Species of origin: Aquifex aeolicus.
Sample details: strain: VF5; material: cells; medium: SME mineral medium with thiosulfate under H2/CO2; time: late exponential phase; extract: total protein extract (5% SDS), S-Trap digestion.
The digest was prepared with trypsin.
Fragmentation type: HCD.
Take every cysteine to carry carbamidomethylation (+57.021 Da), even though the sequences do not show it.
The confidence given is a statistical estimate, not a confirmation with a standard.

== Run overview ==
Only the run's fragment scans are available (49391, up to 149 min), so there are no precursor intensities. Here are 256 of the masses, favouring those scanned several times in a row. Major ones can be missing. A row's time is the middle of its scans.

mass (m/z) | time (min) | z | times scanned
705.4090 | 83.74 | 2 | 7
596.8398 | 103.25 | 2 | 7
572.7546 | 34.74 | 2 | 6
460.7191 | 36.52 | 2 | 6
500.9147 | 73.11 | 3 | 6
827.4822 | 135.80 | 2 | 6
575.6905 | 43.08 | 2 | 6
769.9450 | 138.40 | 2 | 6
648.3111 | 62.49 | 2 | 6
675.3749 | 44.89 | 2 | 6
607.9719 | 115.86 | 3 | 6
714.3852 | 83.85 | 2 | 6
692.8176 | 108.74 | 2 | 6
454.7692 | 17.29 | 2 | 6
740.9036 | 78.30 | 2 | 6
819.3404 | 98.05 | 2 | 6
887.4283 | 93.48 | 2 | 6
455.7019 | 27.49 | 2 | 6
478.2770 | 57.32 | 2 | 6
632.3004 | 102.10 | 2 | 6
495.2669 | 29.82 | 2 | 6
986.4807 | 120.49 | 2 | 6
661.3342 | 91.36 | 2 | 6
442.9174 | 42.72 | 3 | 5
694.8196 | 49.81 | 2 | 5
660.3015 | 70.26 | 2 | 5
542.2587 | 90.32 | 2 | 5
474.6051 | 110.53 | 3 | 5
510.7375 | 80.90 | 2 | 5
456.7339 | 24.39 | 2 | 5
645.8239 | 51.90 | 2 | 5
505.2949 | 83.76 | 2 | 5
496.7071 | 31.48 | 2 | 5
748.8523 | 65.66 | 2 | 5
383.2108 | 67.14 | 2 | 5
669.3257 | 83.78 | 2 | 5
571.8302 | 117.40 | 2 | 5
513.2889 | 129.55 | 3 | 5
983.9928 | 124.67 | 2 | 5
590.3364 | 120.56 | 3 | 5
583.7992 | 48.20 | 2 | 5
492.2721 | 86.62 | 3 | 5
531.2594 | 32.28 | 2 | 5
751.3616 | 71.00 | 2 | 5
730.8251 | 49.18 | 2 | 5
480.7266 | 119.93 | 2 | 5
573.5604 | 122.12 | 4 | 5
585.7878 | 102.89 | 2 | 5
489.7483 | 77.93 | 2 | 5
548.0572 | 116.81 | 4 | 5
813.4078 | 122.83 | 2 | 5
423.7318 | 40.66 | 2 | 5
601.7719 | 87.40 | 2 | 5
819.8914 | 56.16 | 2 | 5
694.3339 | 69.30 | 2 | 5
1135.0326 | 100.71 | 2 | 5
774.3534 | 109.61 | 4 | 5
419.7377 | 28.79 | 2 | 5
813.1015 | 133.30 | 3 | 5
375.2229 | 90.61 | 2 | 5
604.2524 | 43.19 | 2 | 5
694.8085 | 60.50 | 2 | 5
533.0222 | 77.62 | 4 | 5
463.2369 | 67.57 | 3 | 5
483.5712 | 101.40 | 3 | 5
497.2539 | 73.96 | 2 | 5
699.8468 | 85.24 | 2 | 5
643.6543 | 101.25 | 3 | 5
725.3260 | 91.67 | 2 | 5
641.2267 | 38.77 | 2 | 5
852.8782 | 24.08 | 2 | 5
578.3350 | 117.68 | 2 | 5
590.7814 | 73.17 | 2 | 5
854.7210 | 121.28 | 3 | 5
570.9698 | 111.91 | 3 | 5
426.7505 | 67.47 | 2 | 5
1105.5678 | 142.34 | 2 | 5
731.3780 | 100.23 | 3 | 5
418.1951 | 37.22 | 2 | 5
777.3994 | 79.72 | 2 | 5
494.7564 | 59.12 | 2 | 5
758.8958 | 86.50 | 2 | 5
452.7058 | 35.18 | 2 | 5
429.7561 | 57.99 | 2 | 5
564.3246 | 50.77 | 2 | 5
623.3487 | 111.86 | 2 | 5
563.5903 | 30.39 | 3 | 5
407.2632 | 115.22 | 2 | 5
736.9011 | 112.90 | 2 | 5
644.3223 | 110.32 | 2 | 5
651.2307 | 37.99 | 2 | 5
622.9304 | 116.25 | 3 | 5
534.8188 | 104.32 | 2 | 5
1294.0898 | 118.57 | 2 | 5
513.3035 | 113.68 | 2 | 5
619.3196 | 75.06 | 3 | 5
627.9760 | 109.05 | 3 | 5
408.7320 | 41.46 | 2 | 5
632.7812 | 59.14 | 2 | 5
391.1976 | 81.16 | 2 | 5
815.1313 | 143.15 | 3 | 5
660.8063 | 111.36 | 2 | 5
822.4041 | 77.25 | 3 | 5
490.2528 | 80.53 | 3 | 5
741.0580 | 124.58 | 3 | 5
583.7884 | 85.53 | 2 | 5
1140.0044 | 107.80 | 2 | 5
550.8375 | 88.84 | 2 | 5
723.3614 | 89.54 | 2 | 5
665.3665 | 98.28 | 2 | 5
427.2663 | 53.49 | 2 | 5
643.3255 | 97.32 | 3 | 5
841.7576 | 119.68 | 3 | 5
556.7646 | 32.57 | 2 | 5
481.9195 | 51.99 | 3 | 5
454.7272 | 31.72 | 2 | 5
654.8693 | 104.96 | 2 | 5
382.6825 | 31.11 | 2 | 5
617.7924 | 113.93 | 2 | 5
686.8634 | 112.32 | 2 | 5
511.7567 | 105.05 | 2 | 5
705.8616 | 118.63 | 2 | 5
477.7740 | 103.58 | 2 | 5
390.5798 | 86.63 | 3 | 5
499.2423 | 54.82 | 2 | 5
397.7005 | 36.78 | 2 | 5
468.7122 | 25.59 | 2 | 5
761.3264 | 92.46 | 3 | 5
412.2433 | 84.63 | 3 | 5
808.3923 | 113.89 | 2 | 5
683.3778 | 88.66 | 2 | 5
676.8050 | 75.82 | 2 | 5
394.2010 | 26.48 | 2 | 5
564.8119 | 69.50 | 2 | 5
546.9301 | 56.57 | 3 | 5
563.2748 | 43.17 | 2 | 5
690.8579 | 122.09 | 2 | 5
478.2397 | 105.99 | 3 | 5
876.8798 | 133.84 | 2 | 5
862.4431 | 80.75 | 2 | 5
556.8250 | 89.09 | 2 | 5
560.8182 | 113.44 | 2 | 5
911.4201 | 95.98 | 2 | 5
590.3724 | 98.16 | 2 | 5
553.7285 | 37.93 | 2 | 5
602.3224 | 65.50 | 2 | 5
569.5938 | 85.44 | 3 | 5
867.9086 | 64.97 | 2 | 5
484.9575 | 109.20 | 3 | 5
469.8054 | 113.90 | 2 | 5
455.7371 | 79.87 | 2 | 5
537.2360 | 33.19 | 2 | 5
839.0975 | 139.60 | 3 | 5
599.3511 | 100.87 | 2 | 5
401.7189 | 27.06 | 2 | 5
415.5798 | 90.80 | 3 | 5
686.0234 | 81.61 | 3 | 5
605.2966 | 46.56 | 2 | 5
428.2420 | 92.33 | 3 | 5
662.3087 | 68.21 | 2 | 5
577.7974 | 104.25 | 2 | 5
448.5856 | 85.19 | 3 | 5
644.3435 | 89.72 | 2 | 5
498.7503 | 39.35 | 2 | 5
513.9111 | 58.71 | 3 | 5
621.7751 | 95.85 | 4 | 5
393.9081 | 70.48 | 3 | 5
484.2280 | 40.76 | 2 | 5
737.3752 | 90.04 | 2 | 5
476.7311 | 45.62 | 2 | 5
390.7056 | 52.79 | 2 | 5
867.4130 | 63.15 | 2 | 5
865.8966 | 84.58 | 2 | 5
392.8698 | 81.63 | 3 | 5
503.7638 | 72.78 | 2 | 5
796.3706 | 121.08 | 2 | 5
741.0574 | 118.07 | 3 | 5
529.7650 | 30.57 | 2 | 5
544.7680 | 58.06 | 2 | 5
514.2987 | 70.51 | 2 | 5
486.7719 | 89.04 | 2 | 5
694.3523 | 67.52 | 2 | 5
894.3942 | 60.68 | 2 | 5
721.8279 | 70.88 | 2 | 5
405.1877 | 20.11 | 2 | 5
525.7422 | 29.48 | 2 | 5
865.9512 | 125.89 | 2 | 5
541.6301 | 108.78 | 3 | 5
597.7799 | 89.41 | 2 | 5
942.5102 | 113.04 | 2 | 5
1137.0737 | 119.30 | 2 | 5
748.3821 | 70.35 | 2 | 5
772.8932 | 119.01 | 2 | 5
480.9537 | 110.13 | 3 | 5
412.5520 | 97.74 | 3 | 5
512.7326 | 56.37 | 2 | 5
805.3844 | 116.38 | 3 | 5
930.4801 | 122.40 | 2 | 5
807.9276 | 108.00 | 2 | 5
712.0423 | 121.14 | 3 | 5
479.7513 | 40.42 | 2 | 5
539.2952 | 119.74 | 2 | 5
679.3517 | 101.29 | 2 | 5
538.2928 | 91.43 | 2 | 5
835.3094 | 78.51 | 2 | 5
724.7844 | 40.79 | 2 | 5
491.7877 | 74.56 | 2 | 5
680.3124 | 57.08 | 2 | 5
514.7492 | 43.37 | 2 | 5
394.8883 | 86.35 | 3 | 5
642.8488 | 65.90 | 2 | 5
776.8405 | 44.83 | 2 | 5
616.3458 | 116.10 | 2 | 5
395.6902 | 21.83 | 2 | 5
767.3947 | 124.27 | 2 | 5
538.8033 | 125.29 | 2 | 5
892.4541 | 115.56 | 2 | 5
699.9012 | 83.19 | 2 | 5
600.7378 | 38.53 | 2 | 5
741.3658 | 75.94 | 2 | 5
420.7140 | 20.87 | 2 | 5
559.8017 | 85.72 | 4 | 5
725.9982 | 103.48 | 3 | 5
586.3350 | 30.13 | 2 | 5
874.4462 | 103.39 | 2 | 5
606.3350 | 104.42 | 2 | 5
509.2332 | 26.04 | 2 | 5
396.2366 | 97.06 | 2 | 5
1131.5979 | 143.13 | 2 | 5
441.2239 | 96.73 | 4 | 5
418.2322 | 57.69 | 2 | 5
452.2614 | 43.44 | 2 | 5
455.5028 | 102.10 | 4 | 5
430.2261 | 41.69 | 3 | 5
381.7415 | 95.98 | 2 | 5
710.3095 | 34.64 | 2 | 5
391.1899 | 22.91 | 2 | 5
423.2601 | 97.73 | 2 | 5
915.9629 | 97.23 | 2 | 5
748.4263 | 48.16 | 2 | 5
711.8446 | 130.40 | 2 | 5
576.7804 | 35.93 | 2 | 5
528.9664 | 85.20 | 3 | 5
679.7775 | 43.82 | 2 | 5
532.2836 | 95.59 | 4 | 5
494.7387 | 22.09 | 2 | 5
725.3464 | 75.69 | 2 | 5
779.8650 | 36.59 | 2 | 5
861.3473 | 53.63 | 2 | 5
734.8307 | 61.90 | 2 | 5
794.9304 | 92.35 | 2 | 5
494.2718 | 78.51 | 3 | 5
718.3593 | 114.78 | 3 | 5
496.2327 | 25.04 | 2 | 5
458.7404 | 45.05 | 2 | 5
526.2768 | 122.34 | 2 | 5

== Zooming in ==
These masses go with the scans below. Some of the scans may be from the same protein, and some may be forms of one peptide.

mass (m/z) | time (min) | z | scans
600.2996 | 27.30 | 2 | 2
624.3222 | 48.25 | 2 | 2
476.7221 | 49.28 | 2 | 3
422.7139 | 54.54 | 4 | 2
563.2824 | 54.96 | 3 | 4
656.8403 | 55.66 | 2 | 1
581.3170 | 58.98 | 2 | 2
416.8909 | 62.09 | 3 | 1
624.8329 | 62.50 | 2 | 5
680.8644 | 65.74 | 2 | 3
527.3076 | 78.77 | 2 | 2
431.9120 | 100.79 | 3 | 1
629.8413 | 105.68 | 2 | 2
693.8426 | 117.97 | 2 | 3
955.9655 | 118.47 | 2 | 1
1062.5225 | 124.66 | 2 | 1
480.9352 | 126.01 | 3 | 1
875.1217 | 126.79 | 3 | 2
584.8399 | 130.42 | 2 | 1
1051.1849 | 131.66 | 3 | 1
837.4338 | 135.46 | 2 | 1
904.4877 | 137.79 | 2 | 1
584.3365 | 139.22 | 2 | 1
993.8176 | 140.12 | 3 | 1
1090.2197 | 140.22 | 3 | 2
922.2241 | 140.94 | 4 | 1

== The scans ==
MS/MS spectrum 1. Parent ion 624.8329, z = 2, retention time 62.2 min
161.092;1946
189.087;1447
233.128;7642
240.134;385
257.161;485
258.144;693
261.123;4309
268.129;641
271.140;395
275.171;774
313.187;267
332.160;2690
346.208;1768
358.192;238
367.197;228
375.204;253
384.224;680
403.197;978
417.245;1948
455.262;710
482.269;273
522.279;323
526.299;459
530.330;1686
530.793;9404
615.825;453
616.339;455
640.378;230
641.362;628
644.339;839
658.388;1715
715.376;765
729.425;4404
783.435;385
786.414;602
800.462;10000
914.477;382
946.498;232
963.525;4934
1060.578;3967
Possible peptides:
#1 STPYAAQLAAQK (near certain, 99%)
From: Small ribosomal subunit protein uS11 (rpsK, O66485)
Assigned peaks: a2+ = 161.092, b2+ = 189.087, int. PY-CO = 233.128, y2-H2O+ = 257.161, a3+ = 258.144, int. PY = 261.123, b3-H2O+ = 268.129, int. AAQ = 271.140, y2+ = 275.171, int. AQL = 313.187, int. PYA = 332.160, y3+ = 346.208, int. AAQL = 384.224, int. PYAA = 403.197, y4+ = 417.245, y9++ = 482.269, y10-NH3++ = 522.279, y5+ = 530.330, y10++ = 530.793, precursor-H2O++ = 615.825, y6-NH3+ = 641.362, int. PYAAQL = 644.339, y6+ = 658.388, y7+ = 729.425, y8-NH3+ = 783.435, y8+ = 800.462, y9-NH3+ = 946.498, y9+ = 963.525, y10+ = 1060.578

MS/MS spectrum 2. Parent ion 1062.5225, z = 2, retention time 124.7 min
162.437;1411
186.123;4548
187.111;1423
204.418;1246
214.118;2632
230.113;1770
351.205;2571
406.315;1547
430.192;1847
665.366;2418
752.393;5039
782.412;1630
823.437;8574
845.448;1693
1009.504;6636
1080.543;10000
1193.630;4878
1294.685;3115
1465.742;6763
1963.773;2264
Possible peptides:
#1 NVTDTQGNTIAWASGGTVGFK (near certain, 99%)
From: Small ribosomal subunit protein uS11 (rpsK, O66485)
Assigned peaks: a2+ = 186.123, b2+ = 214.118, int. TQ = 230.113, y3+ = 351.205, b4+ = 430.192, y7+ = 665.366, y8+ = 752.393, y9+ = 823.437, y10+ = 1009.504, y11+ = 1080.543, y12+ = 1193.630, y13+ = 1294.685, y15+ = 1465.742

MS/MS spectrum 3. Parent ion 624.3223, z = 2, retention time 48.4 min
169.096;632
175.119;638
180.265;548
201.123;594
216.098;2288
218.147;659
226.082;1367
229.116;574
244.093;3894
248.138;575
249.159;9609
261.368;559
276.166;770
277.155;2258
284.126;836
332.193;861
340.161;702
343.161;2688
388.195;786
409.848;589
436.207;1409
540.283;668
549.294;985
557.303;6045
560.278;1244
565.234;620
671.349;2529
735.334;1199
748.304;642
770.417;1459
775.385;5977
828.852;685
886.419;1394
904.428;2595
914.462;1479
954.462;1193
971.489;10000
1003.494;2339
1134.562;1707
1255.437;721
Possible peptides:
#1 LYGGSVNPQNAK (near certain, 99%)
From: Triosephosphate isomerase (tpiA, O66686)
Assigned peaks: y2-NH3+ = 201.123, y2+ = 218.147, a2+ = 249.159, b2+ = 277.155, y3+ = 332.193, int. NPQ = 340.161, y5-NH3+ = 540.283, y5+ = 557.303, y6+ = 671.349, y7+ = 770.417, y9+ = 914.462, y10-NH3+ = 954.462, y10+ = 971.489, y11+ = 1134.562

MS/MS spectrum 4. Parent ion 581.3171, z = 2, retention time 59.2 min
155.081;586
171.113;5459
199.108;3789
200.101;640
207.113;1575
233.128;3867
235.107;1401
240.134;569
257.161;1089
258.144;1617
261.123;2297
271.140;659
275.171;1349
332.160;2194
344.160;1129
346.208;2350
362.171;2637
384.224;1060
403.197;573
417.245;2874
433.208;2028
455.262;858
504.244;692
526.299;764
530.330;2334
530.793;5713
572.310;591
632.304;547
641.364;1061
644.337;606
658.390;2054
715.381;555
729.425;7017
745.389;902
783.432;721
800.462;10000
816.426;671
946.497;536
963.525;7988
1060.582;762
Against scan 1, the neutral mass is about 87.03 Da lighter. Shared peaks include scan 1's y4+, y5+, y6+, y7+, y8+, y9+, y10+ and y10++.
Possible peptides:
#1 TPYAAQLAAQK (near certain, 99%)
From: Small ribosomal subunit protein uS11 (rpsK, O66485)
Assigned peaks: a2+ = 171.113, b2+ = 199.108, int. AQ = 200.101, int. YA-CO = 207.113, int. PY-CO = 233.128, int. YA = 235.107, y2-H2O+ = 257.161, y2-NH3+ = 258.144, int. PY = 261.123, int. AAQ = 271.140, y2+ = 275.171, int. PYA = 332.160, b3-H2O+ = 344.160, y3+ = 346.208, b3+ = 362.171, int. AAQL = 384.224, int. PYAA = 403.197, y4+ = 417.245, b4+ = 433.208, b5+ = 504.244, y5+ = 530.330, y10++ = 530.793, precursor-H2O++ = 572.310, b6+ = 632.304, y6-NH3+ = 641.364, int. PYAAQL = 644.337, y6+ = 658.390, y7+ = 729.425, b7+ = 745.389, y8-NH3+ = 783.432, y8+ = 800.462, b8+ = 816.426, y9-NH3+ = 946.497, y9+ = 963.525, y10+ = 1060.582

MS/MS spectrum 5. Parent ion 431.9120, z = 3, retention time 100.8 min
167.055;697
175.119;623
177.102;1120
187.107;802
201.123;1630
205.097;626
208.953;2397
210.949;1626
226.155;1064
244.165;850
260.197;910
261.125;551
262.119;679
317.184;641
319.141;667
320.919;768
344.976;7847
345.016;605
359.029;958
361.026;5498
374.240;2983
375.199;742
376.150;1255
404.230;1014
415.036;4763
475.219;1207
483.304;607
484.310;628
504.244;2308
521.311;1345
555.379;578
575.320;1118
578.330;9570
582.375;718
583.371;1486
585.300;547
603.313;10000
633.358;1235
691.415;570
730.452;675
Possible peptides:
#1 KPYDVIGFGGLK (near certain, 99%)
From: CRISPR-associated protein Cmr3 (aq_386, O66707)
Assigned peaks: b2+ = 226.155, y2+ = 260.197, int. GFG = 262.119, int. GFGG = 319.141, y4+ = 374.240, int. PYD = 376.150, int. PYDV = 475.219, b4+ = 504.244, y5+ = 521.311, a5+ = 575.320, y6+ = 578.330, b5-H2O+ = 585.300, b5+ = 603.313, y7+ = 691.415

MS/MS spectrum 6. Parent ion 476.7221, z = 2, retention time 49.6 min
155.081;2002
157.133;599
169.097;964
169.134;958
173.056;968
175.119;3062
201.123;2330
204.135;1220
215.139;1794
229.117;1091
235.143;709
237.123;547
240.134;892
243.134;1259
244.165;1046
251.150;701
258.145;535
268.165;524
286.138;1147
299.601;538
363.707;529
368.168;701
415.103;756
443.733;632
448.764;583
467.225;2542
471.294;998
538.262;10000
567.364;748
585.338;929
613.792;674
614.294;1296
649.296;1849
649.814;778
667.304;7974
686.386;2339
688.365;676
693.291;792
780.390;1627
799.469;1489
Possible peptides:
#1 GDLEAYER (near certain, 99%)
From: CRISPR-associated protein Cmr3 (aq_386, O66707)
Assigned peaks: b2+ = 173.056, y1+ = 175.119, int. DL-CO = 201.123, int. LE-CO = 215.139, int. DL = 229.117, int. LE = 243.134, a3+ = 258.145, b3+ = 286.138, y3+ = 467.225, y4+ = 538.262, y5-H2O+ = 649.296, y5+ = 667.304, y6+ = 780.390

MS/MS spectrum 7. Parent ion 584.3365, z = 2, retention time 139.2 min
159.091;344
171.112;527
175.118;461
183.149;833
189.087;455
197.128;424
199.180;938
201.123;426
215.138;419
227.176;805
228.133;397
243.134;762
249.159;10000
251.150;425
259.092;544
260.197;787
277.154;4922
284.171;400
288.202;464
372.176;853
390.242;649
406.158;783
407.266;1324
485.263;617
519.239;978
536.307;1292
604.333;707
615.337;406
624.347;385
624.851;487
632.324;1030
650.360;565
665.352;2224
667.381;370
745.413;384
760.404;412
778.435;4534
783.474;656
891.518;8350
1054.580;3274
Possible peptides:
#1 IYLLEEFLK (near certain, 99%)
From: CRISPR-associated protein Cmr3 (aq_386, O66707)
Assigned peaks: int. LL-CO = 199.180, int. LE-CO = 215.138, int. LL = 227.176, int. LE = 243.134, a2+ = 249.159, int. EE = 259.092, y2+ = 260.197, b2+ = 277.154, int. LEE = 372.176, b3+ = 390.242, int. EEF = 406.158, y3+ = 407.266, int. LLEE = 485.263, y4+ = 536.307, y5+ = 665.352, y6+ = 778.435, y7+ = 891.518, y8+ = 1054.580

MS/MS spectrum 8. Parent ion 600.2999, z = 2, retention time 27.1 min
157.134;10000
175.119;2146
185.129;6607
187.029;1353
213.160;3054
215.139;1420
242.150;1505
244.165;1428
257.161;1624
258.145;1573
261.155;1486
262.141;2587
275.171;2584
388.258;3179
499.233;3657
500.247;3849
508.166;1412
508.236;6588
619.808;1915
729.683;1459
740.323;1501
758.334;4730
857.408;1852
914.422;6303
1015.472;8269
Possible peptides:
#1 ALTGVEEHTDK (near certain, 99%)
From: Triosephosphate isomerase (tpiA, O66686)
Assigned peaks: a2+ = 157.134, b2+ = 185.129, int. LT = 215.139, int. TGV = 258.145, y2+ = 262.141, y9-H2O++ = 499.233, y4+ = 500.247, y9++ = 508.236, y6-H2O+ = 740.323, y6+ = 758.334, y7+ = 857.408, y8+ = 914.422, y9+ = 1015.472

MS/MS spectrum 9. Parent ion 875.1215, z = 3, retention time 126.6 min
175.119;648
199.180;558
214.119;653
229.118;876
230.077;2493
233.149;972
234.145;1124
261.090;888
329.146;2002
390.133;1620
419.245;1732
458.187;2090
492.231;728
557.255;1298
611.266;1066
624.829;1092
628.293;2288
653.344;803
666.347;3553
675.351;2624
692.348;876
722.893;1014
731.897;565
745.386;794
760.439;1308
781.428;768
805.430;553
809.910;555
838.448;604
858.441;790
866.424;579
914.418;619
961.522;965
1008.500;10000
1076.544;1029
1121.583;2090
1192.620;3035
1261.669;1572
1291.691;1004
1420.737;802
Possible peptides:
#1 AIVHIHTTFNNTIVNVTDTQGNTI (very likely, 90%)
From: Small ribosomal subunit protein uS11 (rpsK, O66485)
Assigned peaks: y2+ = 233.149, b11++ = 624.829, b12-H2O++ = 666.347, b12++ = 675.351, b13-H2O++ = 722.893, b13++ = 731.897, b14++ = 781.428, b15++ = 838.448

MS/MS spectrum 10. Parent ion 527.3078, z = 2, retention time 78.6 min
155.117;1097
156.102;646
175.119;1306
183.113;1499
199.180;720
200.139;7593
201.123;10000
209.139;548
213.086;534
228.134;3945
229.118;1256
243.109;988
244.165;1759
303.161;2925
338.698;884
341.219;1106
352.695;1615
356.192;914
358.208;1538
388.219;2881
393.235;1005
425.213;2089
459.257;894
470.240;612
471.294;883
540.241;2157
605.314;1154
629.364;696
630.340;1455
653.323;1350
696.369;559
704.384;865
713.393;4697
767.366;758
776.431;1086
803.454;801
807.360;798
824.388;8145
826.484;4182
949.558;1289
Possible peptides:
#1 NLINQLNPK (near certain, 99%)
From: Triosephosphate isomerase (tpiA, O66686)
Assigned peaks: a2+ = 200.139, b2+ = 228.134, y2+ = 244.165, b3+ = 341.219, int. INQ = 356.192, y3+ = 358.208, y4+ = 471.294, y6-NH3+ = 696.369, y6+ = 713.393, y7+ = 826.484
Probable co-eluting peptide: RVHPDVVFAVAPGSK (3+, m/z 526.96): y4+ = 388.219, b3+ = 393.235, y5+ = 459.257, b5+ = 605.314, y7+ = 629.364, b6+ = 704.384, y8+ = 776.431, b7+ = 803.454

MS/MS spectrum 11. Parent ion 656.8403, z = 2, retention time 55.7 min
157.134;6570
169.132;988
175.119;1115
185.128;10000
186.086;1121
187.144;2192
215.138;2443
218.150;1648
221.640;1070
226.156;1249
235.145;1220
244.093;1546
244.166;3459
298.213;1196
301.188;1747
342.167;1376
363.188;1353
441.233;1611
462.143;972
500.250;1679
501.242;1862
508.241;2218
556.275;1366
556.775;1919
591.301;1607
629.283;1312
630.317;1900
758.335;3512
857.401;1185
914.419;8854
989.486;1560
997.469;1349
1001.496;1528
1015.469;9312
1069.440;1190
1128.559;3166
Relative to scan 8, the neutral mass is about 113.08 Da heavier. Recurring here: scan 8's y4+, y6+, y7+, y8+, y9+ and y9++. Moved by the same mass: that scan's b2+ to 298.213 (b3+ here).
Possible peptides:
#1 LALTGVEEHTDK (near certain, 99%)
From: Triosephosphate isomerase (tpiA, O66686)
Assigned peaks: a2+ = 157.134, b2+ = 185.128, int. LT-CO = 187.144, int. LT = 215.138, b3+ = 298.213, y3+ = 363.188, y4+ = 500.250, y9++ = 508.241, y10-NH3++ = 556.275, y11-H2O++ = 591.301, y5+ = 629.283, y6+ = 758.335, y7+ = 857.401, y8+ = 914.419, y9-H2O+ = 997.469, y9+ = 1015.469, y10+ = 1128.559

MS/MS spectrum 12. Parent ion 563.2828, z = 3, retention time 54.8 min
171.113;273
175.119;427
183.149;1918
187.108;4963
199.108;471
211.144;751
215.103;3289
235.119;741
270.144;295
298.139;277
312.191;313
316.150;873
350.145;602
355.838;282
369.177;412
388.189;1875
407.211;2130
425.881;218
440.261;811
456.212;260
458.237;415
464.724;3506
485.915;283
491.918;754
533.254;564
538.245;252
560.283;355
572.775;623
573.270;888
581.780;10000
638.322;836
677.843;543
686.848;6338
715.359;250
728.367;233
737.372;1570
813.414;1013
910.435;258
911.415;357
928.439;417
Possible peptides:
#1 DVTPIPHN(deam)GCRPPAR (near certain, 99%)
From: Small ribosomal subunit protein uS11 (rpsK, O66485)
Assigned peaks: int. TP-CO = 171.113, y1+ = 175.119, int. PI-CO = 183.149, a2+ = 187.108, int. TP = 199.108, int. PI = 211.144, b2+ = 215.103, int. PH = 235.119, b3-H2O+ = 298.139, int. TPI = 312.191, b3+ = 316.150, int. PHN(deam) = 350.145, y7++ = 407.211, y4+ = 440.261, y8-NH3++ = 456.212, y12+++ = 458.237, y8++ = 464.724, y13+++ = 491.918, y9++ = 533.254, int. PIPHN(deam) = 560.283, y10-NH3++ = 573.270, y10++ = 581.780, y11++ = 638.322, y12++ = 686.848, y13-H2O++ = 728.367, y13++ = 737.372, y7+ = 813.414, y8-NH3+ = 911.415, y8+ = 928.439

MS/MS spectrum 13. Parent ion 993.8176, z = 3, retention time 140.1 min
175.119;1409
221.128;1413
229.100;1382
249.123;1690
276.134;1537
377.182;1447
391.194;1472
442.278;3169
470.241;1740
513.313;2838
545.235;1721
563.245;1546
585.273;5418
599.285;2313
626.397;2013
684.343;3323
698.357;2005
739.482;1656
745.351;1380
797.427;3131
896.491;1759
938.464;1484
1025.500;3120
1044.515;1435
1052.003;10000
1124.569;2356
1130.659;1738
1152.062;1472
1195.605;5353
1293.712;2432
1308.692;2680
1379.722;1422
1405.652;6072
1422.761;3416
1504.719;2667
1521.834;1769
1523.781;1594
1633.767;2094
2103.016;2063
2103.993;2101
Possible peptides:
#1 GAFTGEISIPMLQEVGCEYVIVGHSER isolated at M+1 (near certain, 99%)
From: Triosephosphate isomerase (tpiA, O66686)
Assigned peaks: y1+ = 175.119, int. FT-CO = 221.128, int. PM = 229.100, int. FT = 249.123, b3+ = 276.134, b4+ = 377.182, y3+ = 391.194, int. PMLQ = 470.241, b6-H2O+ = 545.235, b6+ = 563.245, y5+ = 585.273, int. PMLQE = 599.285, y6+ = 684.343, int. PMLQEV = 698.357, b8-H2O+ = 745.351, y7+ = 797.427, y8+ = 896.491, y18++ = 1052.003, y20++ = 1152.062, y12+ = 1405.652, y13+ = 1504.719, y14+ = 1633.767, y18+ = 2103.016

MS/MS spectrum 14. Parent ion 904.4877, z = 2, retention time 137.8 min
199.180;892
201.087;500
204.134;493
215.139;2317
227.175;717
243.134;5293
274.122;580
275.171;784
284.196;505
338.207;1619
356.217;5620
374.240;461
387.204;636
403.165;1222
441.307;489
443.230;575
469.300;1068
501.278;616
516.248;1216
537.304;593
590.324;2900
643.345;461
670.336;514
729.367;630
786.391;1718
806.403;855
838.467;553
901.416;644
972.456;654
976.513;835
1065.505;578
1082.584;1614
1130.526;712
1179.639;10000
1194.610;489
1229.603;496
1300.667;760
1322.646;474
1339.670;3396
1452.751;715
Possible peptides:
#1 EILICPPFTSLYVAGK (near certain, 99%)
From: Triosephosphate isomerase (tpiA, O66686)
Assigned peaks: int. IL-CO = 199.180, y2+ = 204.134, a2+ = 215.139, int. IL = 227.175, b2+ = 243.134, int. IC = 274.122, y3+ = 275.171, b3-H2O+ = 338.207, b3+ = 356.217, y4+ = 374.240, int. LIC = 387.204, a4+ = 441.307, int. PPFT = 443.230, b4+ = 469.300, y5+ = 537.304, y11++ = 590.324, int. PPFTSL = 643.345, y12++ = 670.336, y8+ = 838.467, y10+ = 1082.584, y11+ = 1179.639, y12-NH3+ = 1322.646, y12+ = 1339.670, y13+ = 1452.751

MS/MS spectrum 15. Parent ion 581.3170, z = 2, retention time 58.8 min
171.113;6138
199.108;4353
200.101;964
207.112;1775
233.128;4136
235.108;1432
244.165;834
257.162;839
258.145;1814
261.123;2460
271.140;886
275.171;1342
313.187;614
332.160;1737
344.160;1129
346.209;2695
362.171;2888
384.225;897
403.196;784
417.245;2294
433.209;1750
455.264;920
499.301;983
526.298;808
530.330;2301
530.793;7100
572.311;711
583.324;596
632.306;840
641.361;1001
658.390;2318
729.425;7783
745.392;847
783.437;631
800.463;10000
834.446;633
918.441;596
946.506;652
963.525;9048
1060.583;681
The same precursor as scan 4 and at about the same time. Shared peaks include that scan's y4+, y5+, y6+, y7+, y8+, y9+, y10+ and y10++.
Possible peptides:
#1 TPYAAQLAAQK (near certain, 99%)
From: Small ribosomal subunit protein uS11 (rpsK, O66485)
Assigned peaks: a2+ = 171.113, b2+ = 199.108, int. AQ = 200.101, int. YA-CO = 207.112, int. PY-CO = 233.128, int. YA = 235.108, y2-H2O+ = 257.162, y2-NH3+ = 258.145, int. PY = 261.123, int. AAQ = 271.140, y2+ = 275.171, int. AQL = 313.187, int. PYA = 332.160, b3-H2O+ = 344.160, y3+ = 346.209, b3+ = 362.171, int. AAQL = 384.225, int. PYAA = 403.196, y4+ = 417.245, b4+ = 433.209, y5+ = 530.330, y10++ = 530.793, precursor-H2O++ = 572.311, b6+ = 632.306, y6-NH3+ = 641.361, y6+ = 658.390, y7+ = 729.425, b7+ = 745.392, y8-NH3+ = 783.437, y8+ = 800.463, y9-NH3+ = 946.506, y9+ = 963.525, y10+ = 1060.583

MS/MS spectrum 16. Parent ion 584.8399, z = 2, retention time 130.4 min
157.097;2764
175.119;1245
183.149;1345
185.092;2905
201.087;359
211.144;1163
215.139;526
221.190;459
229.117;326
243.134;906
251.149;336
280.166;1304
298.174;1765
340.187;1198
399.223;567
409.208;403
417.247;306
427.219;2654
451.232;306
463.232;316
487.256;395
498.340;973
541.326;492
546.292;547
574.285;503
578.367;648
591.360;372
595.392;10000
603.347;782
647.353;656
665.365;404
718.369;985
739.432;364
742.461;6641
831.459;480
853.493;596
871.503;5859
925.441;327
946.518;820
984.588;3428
Possible peptides:
#1 SPLEFPPLIR (near certain, 99%)
From: CRISPR-associated protein Cmr3 (aq_386, O66707)
Assigned peaks: a2+ = 157.097, y1+ = 175.119, int. PL-CO = 183.149, b2+ = 185.092, int. PL = 211.144, int. LE-CO = 215.139, int. LE = 243.134, b3-H2O+ = 280.166, b3+ = 298.174, int. PLE = 340.187, a4+ = 399.223, b4-H2O+ = 409.208, b4+ = 427.219, int. PLEF = 487.256, y4+ = 498.340, y9++ = 541.326, a5+ = 546.292, b5+ = 574.285, y5-NH3+ = 578.367, y5+ = 595.392, y6+ = 742.461, y7-H2O+ = 853.493, y7+ = 871.503, y8+ = 984.588

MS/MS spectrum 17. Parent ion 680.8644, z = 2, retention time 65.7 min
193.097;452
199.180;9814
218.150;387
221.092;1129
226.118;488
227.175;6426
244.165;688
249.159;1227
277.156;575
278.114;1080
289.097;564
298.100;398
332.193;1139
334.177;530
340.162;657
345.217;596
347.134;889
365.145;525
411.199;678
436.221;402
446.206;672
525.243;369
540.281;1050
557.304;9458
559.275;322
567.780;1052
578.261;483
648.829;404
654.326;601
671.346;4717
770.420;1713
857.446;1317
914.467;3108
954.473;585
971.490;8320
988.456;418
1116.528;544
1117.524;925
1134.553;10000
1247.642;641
Against scan 3, this peptide measures about 113.08 Da heavier. Shared peaks include scan 3's y2+, y3+, y5+, y6+, y7+, y9+, y10+ and y11+.
Possible peptides:
#1 ILYGGSVNPQNAK (near certain, 99%)
From: Triosephosphate isomerase (tpiA, O66686)
Assigned peaks: int. YG-CO = 193.097, a2+ = 199.180, y2+ = 218.150, int. YG = 221.092, int. PQ = 226.118, b2+ = 227.175, int. LY-CO = 249.159, int. LY = 277.156, int. YGG = 278.114, y3+ = 332.193, int. LYG = 334.177, int. NPQ = 340.162, int. YGGS = 365.145, int. PQNA = 411.199, y5-NH3+ = 540.281, y5+ = 557.304, y11++ = 567.780, y6-NH3+ = 654.326, y6+ = 671.346, y7+ = 770.420, y8+ = 857.446, y9+ = 914.467, y10+ = 971.490, y11-NH3+ = 1117.524, y11+ = 1134.553, y12+ = 1247.642

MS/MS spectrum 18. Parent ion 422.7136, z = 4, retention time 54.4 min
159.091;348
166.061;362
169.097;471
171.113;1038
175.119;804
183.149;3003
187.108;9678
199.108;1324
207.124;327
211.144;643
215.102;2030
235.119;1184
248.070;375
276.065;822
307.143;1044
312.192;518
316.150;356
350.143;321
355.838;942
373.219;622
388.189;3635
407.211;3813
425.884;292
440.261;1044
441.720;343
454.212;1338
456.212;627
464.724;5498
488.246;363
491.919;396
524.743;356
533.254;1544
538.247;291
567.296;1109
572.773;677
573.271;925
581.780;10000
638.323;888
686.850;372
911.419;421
The same neutral mass as scan 12, at another charge and at about the same time. Shared peaks include scan 12's y4+, y7++, y8++, y9++, y10++, y11++, y12++ and y13+++.
Possible peptides:
#1 DVTPIPHN(deam)GCRPPAR (near certain, 99%)
From: Small ribosomal subunit protein uS11 (rpsK, O66485)
Assigned peaks: int. PA = 169.097, int. TP-CO = 171.113, y1+ = 175.119, int. PI-CO = 183.149, a2+ = 187.108, int. TP = 199.108, int. PH-CO = 207.124, int. PI = 211.144, b2+ = 215.102, int. PH = 235.119, int. TPI = 312.192, b3+ = 316.150, int. PHN(deam) = 350.143, y9+++ = 355.838, y10+++ = 388.189, y7++ = 407.211, y11+++ = 425.884, y4+ = 440.261, y8-NH3++ = 456.212, y8++ = 464.724, y13+++ = 491.919, y9-NH3++ = 524.743, y9++ = 533.254, y10-NH3++ = 573.271, y10++ = 581.780, y11++ = 638.323, y12++ = 686.850, y8-NH3+ = 911.419

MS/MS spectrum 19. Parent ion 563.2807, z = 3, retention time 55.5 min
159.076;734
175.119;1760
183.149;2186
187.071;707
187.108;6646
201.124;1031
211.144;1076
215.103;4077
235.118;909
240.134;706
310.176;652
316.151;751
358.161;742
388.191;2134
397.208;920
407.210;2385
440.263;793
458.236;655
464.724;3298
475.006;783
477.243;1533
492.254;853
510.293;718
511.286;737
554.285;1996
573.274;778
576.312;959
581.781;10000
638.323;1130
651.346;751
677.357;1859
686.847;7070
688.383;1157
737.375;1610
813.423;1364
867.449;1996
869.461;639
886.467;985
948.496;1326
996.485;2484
Same neutral mass as scan 18, at another charge. Shared peaks include that scan's b3+, y1+, y4+, y7++, y8++, y10++, y11++ and y12++.
Possible peptides:
#1 DVTPIPHN(deam)GCRPPAR (near certain, 99%)
From: Small ribosomal subunit protein uS11 (rpsK, O66485)
Assigned peaks: y1+ = 175.119, int. PI-CO = 183.149, a2+ = 187.108, int. VT = 201.124, int. PI = 211.144, b2+ = 215.103, int. PH = 235.118, b3+ = 316.151, y7++ = 407.210, y4+ = 440.263, y12+++ = 458.236, y8++ = 464.724, y10-NH3++ = 573.274, y10++ = 581.781, y11++ = 638.323, y12++ = 686.847, y13++ = 737.375, y7+ = 813.423

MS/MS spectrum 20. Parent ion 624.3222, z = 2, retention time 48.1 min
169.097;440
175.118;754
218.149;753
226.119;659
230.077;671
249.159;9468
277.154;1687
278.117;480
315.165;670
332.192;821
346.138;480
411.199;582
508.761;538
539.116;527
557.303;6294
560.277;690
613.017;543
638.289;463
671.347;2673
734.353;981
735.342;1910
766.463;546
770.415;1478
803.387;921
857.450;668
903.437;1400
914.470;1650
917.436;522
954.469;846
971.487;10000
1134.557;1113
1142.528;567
Same precursor as scan 3 and at about the same time. The peaks in common include scan 3's y2+, y3+, y5+, y6+, y7+, y9+, y10+ and y11+.
Possible peptides:
#1 LYGGSVNPQNAK (near certain, 99%)
From: Triosephosphate isomerase (tpiA, O66686)
Assigned peaks: y2+ = 218.149, int. PQ = 226.119, a2+ = 249.159, b2+ = 277.154, y3-NH3+ = 315.165, y3+ = 332.192, int. PQNA = 411.199, y5+ = 557.303, y6+ = 671.347, y7+ = 770.415, y8+ = 857.450, y9+ = 914.470, y10-NH3+ = 954.469, y10+ = 971.487, y11+ = 1134.557

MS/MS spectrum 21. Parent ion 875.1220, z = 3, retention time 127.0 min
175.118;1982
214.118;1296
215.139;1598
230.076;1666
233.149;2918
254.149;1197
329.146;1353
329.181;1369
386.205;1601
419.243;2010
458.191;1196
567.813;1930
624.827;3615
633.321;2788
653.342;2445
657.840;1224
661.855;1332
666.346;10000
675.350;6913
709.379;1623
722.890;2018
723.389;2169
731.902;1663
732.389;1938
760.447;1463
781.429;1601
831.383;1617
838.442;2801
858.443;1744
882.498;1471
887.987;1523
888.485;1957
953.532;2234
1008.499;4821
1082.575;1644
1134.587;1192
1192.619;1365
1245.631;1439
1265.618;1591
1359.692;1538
Same precursor as scan 9 and at about the same time. Shared peaks include scan 9's b11++, b12++, b13++, b14++, b15++ and y2+.
Possible peptides:
#1 AIVHIHTTFNNTIVNVTDTQGNTI (very likely, 90%)
From: Small ribosomal subunit protein uS11 (rpsK, O66485)
Assigned peaks: int. VN = 214.118, y2-H2O+ = 215.139, y2+ = 233.149, y3-H2O+ = 329.181, y4-H2O+ = 386.205, b10++ = 567.813, b11++ = 624.827, y6+ = 633.321, b12-H2O++ = 666.346, b12++ = 675.350, b13-H2O++ = 722.890, b13-NH3++ = 723.389, b13++ = 731.902, b14++ = 781.429, y8-H2O+ = 831.383, b15++ = 838.442, b16++ = 887.987, b16++ isotope = 888.485, b10+ = 1134.587

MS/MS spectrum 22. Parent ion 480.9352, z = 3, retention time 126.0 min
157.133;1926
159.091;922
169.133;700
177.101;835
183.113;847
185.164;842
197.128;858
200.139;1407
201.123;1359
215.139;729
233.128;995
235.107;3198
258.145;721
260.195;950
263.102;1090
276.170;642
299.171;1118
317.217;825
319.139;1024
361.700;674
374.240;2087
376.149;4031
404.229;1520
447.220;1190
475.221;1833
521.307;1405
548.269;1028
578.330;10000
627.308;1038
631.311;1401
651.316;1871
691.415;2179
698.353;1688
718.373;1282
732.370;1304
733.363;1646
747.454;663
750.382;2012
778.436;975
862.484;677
Compared with scan 5, the neutral mass is about 147.07 Da heavier. The peaks in common include scan 5's y2+, y4+, y5+, y6+ and y7+. Shifted by that mass: scan 5's b4+ to 651.316 (b5+ here), b5+ to 750.382 (b6+ here).
Possible peptides:
#1 FKPYDVIGFGGLK (near certain, 99%)
From: CRISPR-associated protein Cmr3 (aq_386, O66707)
Assigned peaks: y2+ = 260.195, b2+ = 276.170, y3+ = 317.217, int. GFGG = 319.139, y4+ = 374.240, int. PYD = 376.149, int. PYDV = 475.221, y5+ = 521.307, y6+ = 578.330, b5+ = 651.316, y7+ = 691.415, b6-H2O+ = 732.370, b6-NH3+ = 733.363, b6+ = 750.382

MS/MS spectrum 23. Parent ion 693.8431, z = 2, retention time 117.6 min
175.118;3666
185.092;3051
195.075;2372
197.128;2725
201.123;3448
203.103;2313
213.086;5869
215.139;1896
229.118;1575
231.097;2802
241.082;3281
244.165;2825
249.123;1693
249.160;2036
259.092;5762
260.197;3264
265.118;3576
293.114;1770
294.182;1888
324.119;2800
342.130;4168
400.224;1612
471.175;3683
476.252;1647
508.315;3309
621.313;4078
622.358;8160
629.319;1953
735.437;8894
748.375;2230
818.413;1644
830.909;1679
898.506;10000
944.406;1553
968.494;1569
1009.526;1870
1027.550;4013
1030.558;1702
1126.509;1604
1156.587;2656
Possible peptides:
#1 ETEEYINTFLK (near certain, 99%)
From: Triosephosphate isomerase (tpiA, O66686)
Assigned peaks: a2+ = 203.103, b2-H2O+ = 213.086, b2+ = 231.097, int. EE-H2O = 241.082, int. TF = 249.123, int. EE = 259.092, y2+ = 260.197, int. EY-CO = 265.118, int. EY = 293.114, b3-H2O+ = 342.130, b4-H2O+ = 471.175, int. INTF = 476.252, y4+ = 508.315, y5+ = 622.358, y10++ = 629.319, y6+ = 735.437, y7+ = 898.506, y8-H2O+ = 1009.526, y8+ = 1027.550, y9+ = 1156.587

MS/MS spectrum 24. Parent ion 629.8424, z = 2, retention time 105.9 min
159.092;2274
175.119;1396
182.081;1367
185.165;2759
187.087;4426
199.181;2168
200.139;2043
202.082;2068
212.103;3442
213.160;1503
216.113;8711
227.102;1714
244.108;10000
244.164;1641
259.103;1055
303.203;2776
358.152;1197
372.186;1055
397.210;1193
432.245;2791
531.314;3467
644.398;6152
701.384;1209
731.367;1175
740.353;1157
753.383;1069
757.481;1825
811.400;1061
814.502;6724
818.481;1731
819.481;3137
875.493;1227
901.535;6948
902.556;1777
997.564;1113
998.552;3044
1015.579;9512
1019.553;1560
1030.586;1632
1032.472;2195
Possible peptides:
#1 GWNSGIIVEGVK (near certain, 99%)
From: CRISPR-associated protein Cmr3 (aq_386, O66707)
Assigned peaks: imm(W) = 159.092, int. IV-CO = 185.165, int. NS = 202.082, int. IV = 213.160, a2+ = 216.113, b2+ = 244.108, int. NSG = 259.103, y3+ = 303.203, b3+ = 358.152, int. NSGI = 372.186, y4+ = 432.245, y5+ = 531.314, y6+ = 644.398, y7+ = 757.481, y8+ = 814.502, y9+ = 901.535, y10-H2O+ = 997.564, y10-NH3+ = 998.552, y10+ = 1015.579

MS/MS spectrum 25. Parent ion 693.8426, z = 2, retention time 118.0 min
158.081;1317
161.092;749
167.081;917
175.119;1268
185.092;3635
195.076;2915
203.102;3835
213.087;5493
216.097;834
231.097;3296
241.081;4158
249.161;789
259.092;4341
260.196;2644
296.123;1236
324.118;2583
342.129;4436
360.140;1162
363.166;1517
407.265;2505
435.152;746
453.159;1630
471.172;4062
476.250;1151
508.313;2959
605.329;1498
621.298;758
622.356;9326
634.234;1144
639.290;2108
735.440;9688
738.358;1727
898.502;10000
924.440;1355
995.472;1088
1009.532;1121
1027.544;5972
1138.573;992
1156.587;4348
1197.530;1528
Same precursor as scan 23 and at about the same time. The peaks in common include scan 23's b2+, y2+, y4+, y5+, y6+, y7+, y8+ and y9+.
Possible peptides:
#1 ETEEYINTFLK (near certain, 99%)
From: Triosephosphate isomerase (tpiA, O66686)
Assigned peaks: a2+ = 203.102, b2-H2O+ = 213.087, int. NT = 216.097, b2+ = 231.097, int. EE-H2O = 241.081, int. EE = 259.092, y2+ = 260.196, b3-H2O+ = 342.129, b3+ = 360.140, int. NTF = 363.166, y3+ = 407.265, b4-H2O+ = 471.172, int. INTF = 476.250, y4+ = 508.313, y5-NH3+ = 605.329, y5+ = 622.356, b5-H2O+ = 634.234, y6+ = 735.440, y7+ = 898.502, y8-H2O+ = 1009.532, y8+ = 1027.544, y9-H2O+ = 1138.573, y9+ = 1156.587

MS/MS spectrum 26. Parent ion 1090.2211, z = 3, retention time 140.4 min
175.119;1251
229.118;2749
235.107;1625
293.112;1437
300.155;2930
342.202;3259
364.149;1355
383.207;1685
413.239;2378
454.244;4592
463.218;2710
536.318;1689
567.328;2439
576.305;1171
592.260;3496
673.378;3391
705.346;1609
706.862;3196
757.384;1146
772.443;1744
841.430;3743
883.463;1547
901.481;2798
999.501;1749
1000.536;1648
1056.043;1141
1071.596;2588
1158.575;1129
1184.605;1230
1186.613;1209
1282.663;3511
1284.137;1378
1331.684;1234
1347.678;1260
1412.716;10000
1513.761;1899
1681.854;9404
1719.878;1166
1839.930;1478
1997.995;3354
Possible peptides:
#1 IDIAYEPVWAIGTGTPATPEDAVEVHTFIR (near certain, 99%)
From: Triosephosphate isomerase (tpiA, O66686)
Assigned peaks: y1+ = 175.119, b2+ = 229.118, int. AY = 235.107, int. YE = 293.112, int. DIA = 300.155, b3+ = 342.202, int. AYE = 364.149, int. PVW = 383.207, b4+ = 413.239, int. PVWA = 454.244, int. DIAY = 463.218, y4+ = 536.318, int. PVWAI = 567.328, b5+ = 576.305, y5+ = 673.378, b6+ = 705.346, y12++ = 706.862, y13++ = 757.384, y6+ = 772.443, y15++ = 841.430, b8-H2O+ = 883.463, y19++ = 999.501, y20++ = 1056.043, y9+ = 1071.596, b10+ = 1158.575, y22++ = 1184.605, y10+ = 1186.613, y24++ = 1282.663, y12+ = 1412.716, y13+ = 1513.761, y15+ = 1681.854, y17+ = 1839.930, y19+ = 1997.995

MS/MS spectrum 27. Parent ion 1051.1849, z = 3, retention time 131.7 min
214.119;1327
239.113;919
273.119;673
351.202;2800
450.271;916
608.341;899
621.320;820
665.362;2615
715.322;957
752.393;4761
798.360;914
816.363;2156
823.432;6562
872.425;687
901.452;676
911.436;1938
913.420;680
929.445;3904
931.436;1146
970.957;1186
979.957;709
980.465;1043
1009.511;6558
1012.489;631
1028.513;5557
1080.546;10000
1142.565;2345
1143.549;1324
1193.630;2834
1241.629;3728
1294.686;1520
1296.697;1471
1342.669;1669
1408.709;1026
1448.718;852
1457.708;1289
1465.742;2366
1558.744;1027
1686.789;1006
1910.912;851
Compared with scan 2, the neutral mass is about 1027.50 Da heavier. The peaks in common include that scan's y7+, y8+, y9+, y10+, y11+, y12+, y13+ and y15+. Shifted by that mass: scan 2's b2+ to 1241.629 (b11+ here), b4+ to 1457.708 (b13+ here).
Possible peptides:
#1 HTTFNNTIVNVTDTQGNTIAWASGGTVGFK (near certain, 99%)
From: Small ribosomal subunit protein uS11 (rpsK, O66485)
Assigned peaks: int. VN = 214.119, b2+ = 239.113, int. GNT = 273.119, y3+ = 351.202, y4+ = 450.271, y6+ = 608.341, b11++ = 621.320, y7+ = 665.362, b6+ = 715.322, y8+ = 752.393, b7-H2O+ = 798.360, b7+ = 816.363, y9+ = 823.432, b16++ = 872.425, a8+ = 901.452, b8-H2O+ = 911.436, b8+ = 929.445, b18-H2O++ = 970.957, b18++ = 979.957, b18++ isotope = 980.465, y10+ = 1009.511, b9+ = 1028.513, y11+ = 1080.546, b10+ = 1142.565, y12+ = 1193.630, b11+ = 1241.629, y13+ = 1294.686, b12+ = 1342.669, y14+ = 1408.709, y15-NH3+ = 1448.718, b13+ = 1457.708, y15+ = 1465.742, b14+ = 1558.744, b15+ = 1686.789, y19+ = 1910.912

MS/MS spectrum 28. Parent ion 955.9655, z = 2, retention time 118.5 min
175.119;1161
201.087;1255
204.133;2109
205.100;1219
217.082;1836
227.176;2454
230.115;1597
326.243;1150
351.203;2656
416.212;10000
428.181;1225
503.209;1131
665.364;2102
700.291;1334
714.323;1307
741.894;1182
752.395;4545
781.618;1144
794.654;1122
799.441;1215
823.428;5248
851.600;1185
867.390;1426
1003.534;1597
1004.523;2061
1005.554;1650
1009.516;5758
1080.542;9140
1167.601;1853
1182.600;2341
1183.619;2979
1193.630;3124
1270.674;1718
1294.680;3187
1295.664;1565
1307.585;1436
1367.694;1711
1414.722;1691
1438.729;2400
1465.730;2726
Compared with scan 2, the neutral mass is about 213.11 Da lighter. The peaks in common include that scan's y7+, y8+, y9+, y10+, y11+, y12+, y13+ and y15+. Moved by the same mass: that scan's b4+ to 217.082 (b2+ here).
Possible peptides:
#1 TDTQGNTIAWASGGTVGFK (near certain, 99%)
From: Small ribosomal subunit protein uS11 (rpsK, O66485)
Assigned peaks: b2+ = 217.082, int. TQ = 230.115, y3+ = 351.203, b4-H2O+ = 428.181, b5+ = 503.209, y7+ = 665.364, b7-H2O+ = 700.291, y8+ = 752.395, y9+ = 823.428, y10+ = 1009.516, y11+ = 1080.542, y12+ = 1193.630, y13+ = 1294.680, y15+ = 1465.730

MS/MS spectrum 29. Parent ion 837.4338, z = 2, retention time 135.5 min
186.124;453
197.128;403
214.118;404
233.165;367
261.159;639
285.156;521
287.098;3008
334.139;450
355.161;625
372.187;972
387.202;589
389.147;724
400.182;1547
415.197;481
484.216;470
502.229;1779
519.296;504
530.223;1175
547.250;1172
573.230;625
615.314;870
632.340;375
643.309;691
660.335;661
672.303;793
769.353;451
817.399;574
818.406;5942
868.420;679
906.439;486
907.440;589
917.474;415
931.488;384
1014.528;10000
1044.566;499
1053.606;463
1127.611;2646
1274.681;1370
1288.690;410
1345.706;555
Possible peptides:
#1 DGNLFLPVPSDCLVK (near certain, 99%)
From: CRISPR-associated protein Cmr3 (aq_386, O66707)
Assigned peaks: int. PV = 197.128, int. LF-CO = 233.165, int. LF = 261.159, int. GNL = 285.156, b3+ = 287.098, a4+ = 372.187, int. DCL = 389.147, b4+ = 400.182, y4+ = 519.296, b5-NH3+ = 530.223, b5+ = 547.250, int. PSDCL = 573.230, a6+ = 632.340, b6-NH3+ = 643.309, b6+ = 660.335, int. PSDCLV = 672.303, y7+ = 818.406, y8+ = 917.474, y9+ = 1014.528, y10+ = 1127.611, y11+ = 1274.681

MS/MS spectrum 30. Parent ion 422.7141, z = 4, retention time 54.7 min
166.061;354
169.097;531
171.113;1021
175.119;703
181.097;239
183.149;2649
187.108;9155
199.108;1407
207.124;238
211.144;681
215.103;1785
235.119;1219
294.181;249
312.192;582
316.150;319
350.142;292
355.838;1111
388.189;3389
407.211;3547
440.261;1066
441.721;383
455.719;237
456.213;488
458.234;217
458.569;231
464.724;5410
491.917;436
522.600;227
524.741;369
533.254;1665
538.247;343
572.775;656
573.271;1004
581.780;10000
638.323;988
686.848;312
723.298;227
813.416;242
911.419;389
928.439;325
Same neutral mass as scan 12, at another charge and at about the same time. Recurring here: that scan's y8+, y8++, y9++, y10++, y11++, y12++, y12+++ and y13+++.
Possible peptides:
#1 DVTPIPHN(deam)GCRPPAR (near certain, 99%)
From: Small ribosomal subunit protein uS11 (rpsK, O66485)
Assigned peaks: int. PA = 169.097, int. TP-CO = 171.113, y1+ = 175.119, int. TP-H2O = 181.097, int. PI-CO = 183.149, a2+ = 187.108, int. TP = 199.108, int. PH-CO = 207.124, int. PI = 211.144, b2+ = 215.103, int. PH = 235.119, int. TPI-H2O = 294.181, int. TPI = 312.192, b3+ = 316.150, y9+++ = 355.838, y10+++ = 388.189, y7++ = 407.211, y4+ = 440.261, y8-NH3++ = 456.213, y12+++ = 458.234, y12+++ isotope = 458.569, y8++ = 464.724, y13+++ = 491.917, y9-NH3++ = 524.741, y9++ = 533.254, y10-NH3++ = 573.271, y10++ = 581.780, y11++ = 638.323, y12++ = 686.848, int. PHN(deam)GCR = 723.298, y7+ = 813.416, y8-NH3+ = 911.419, y8+ = 928.439

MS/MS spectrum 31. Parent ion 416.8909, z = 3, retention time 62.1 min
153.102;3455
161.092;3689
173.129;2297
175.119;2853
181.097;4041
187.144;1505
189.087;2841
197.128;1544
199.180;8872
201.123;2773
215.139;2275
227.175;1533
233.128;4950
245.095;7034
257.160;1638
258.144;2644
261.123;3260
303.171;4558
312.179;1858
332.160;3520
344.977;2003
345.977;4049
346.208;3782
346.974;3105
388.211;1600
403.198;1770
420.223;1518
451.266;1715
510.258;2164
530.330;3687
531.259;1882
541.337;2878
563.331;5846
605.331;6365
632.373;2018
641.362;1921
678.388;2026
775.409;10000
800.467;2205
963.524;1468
The same neutral mass as scan 1, at another charge and at about the same time. Recurring here: scan 1's b2+, y3+, y5+, y8+ and y9+.
Possible peptides:
#1 STPYAAQLAAQK (very likely, 90%)
From: Small ribosomal subunit protein uS11 (rpsK, O66485)
Assigned peaks: a2+ = 161.092, b2+ = 189.087, y2-H2O+ = 257.160, a3+ = 258.144, y3+ = 346.208, y5+ = 530.330, y6-NH3+ = 641.362, y8+ = 800.467, y9+ = 963.524

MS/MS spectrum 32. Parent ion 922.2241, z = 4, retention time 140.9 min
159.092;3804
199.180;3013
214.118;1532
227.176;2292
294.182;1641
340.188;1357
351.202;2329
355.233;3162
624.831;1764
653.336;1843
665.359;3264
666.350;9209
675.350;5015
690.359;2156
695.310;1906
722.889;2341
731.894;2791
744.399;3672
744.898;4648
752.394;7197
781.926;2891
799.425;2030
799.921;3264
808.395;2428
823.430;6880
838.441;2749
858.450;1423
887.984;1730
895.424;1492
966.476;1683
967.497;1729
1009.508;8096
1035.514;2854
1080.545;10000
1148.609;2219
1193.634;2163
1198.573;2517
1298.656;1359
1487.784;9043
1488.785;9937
Possible peptides:
#1 AIVHIHTTFNNTIVNVTDTQGNTIAWASGGTVGFK isolated at M+1 (very likely, 85%)
From: Small ribosomal subunit protein uS11 (rpsK, O66485)
Assigned peaks: imm(W) = 159.092, int. VN = 214.118, y2+ = 294.182, y3+ = 351.202, b11++ = 624.831, y7+ = 665.359, b12-H2O++ = 666.350, b12++ = 675.350, b13-H2O++ = 722.889, b13++ = 731.894, y8+ = 752.394, y9+ = 823.430, b15++ = 838.441, b16++ = 887.984, y10+ = 1009.508, y11+ = 1080.545, y12+ = 1193.634

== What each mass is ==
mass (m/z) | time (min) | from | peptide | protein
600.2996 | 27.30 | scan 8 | ALTGVEEHTDK | tpiA
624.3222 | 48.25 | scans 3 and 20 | LYGGSVNPQNAK | tpiA
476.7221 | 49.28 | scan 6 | GDLEAYER | CRISPR-associated protein Cmr3 (O66707)
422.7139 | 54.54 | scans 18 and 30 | DVTPIPHN(deam)GCRPPAR | rpsK
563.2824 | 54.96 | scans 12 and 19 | DVTPIPHN(deam)GCRPPAR | rpsK
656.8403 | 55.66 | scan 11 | LALTGVEEHTDK | tpiA
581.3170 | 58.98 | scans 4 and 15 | TPYAAQLAAQK | rpsK
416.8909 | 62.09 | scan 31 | STPYAAQLAAQK | rpsK
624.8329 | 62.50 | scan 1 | STPYAAQLAAQK | rpsK
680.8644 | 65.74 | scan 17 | ILYGGSVNPQNAK | tpiA
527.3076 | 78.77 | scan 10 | NLINQLNPK | tpiA
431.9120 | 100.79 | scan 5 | KPYDVIGFGGLK | CRISPR-associated protein Cmr3 (O66707)
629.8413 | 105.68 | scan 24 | GWNSGIIVEGVK | CRISPR-associated protein Cmr3 (O66707)
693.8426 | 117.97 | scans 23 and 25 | ETEEYINTFLK | tpiA
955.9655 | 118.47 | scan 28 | TDTQGNTIAWASGGTVGFK | rpsK
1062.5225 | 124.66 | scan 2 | NVTDTQGNTIAWASGGTVGFK | rpsK
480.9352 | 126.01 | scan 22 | FKPYDVIGFGGLK | CRISPR-associated protein Cmr3 (O66707)
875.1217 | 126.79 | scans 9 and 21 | AIVHIHTTFNNTIVNVTDTQGNTI | rpsK
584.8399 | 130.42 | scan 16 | SPLEFPPLIR | CRISPR-associated protein Cmr3 (O66707)
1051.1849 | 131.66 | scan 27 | HTTFNNTIVNVTDTQGNTIAWASGGTVGFK | rpsK
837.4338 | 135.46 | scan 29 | DGNLFLPVPSDCLVK | CRISPR-associated protein Cmr3 (O66707)
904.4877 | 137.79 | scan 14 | EILICPPFTSLYVAGK | tpiA
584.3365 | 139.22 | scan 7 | IYLLEEFLK | CRISPR-associated protein Cmr3 (O66707)
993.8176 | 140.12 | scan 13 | GAFTGEISIPMLQEVGCEYVIVGHSER isolated at M+1 | tpiA
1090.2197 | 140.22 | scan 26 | IDIAYEPVWAIGTGTPATPEDAVEVHTFIR | tpiA
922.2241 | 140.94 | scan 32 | AIVHIHTTFNNTIVNVTDTQGNTIAWASGGTVGFK isolated at M+1 | rpsK

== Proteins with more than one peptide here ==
- Scans 1, 2, 4, 9, 12, 15, 18, 19, 21, 27, 28, 30, 31 and 32: 8 peptides of Small ribosomal subunit protein uS11 (rpsK, O66485). These scans cover residues 15-49, 54-65 and 108-122 of its 125 residues.
- Scans 3, 8, 10, 11, 13, 14, 17, 20, 23, 25 and 26: 9 peptides of Triosephosphate isomerase (tpiA, O66686). These scans cover residues 17-27, 36-51, 71-97, 148-198 and 205-217 of its 247 residues.
- Scans 5, 6, 7, 16, 22, 24 and 29: 7 peptides of CRISPR-associated protein Cmr3 (aq_386, O66707). These scans cover residues 6-18, 54-68, 79-96, 119-127 and 314-325 of its 325 residues.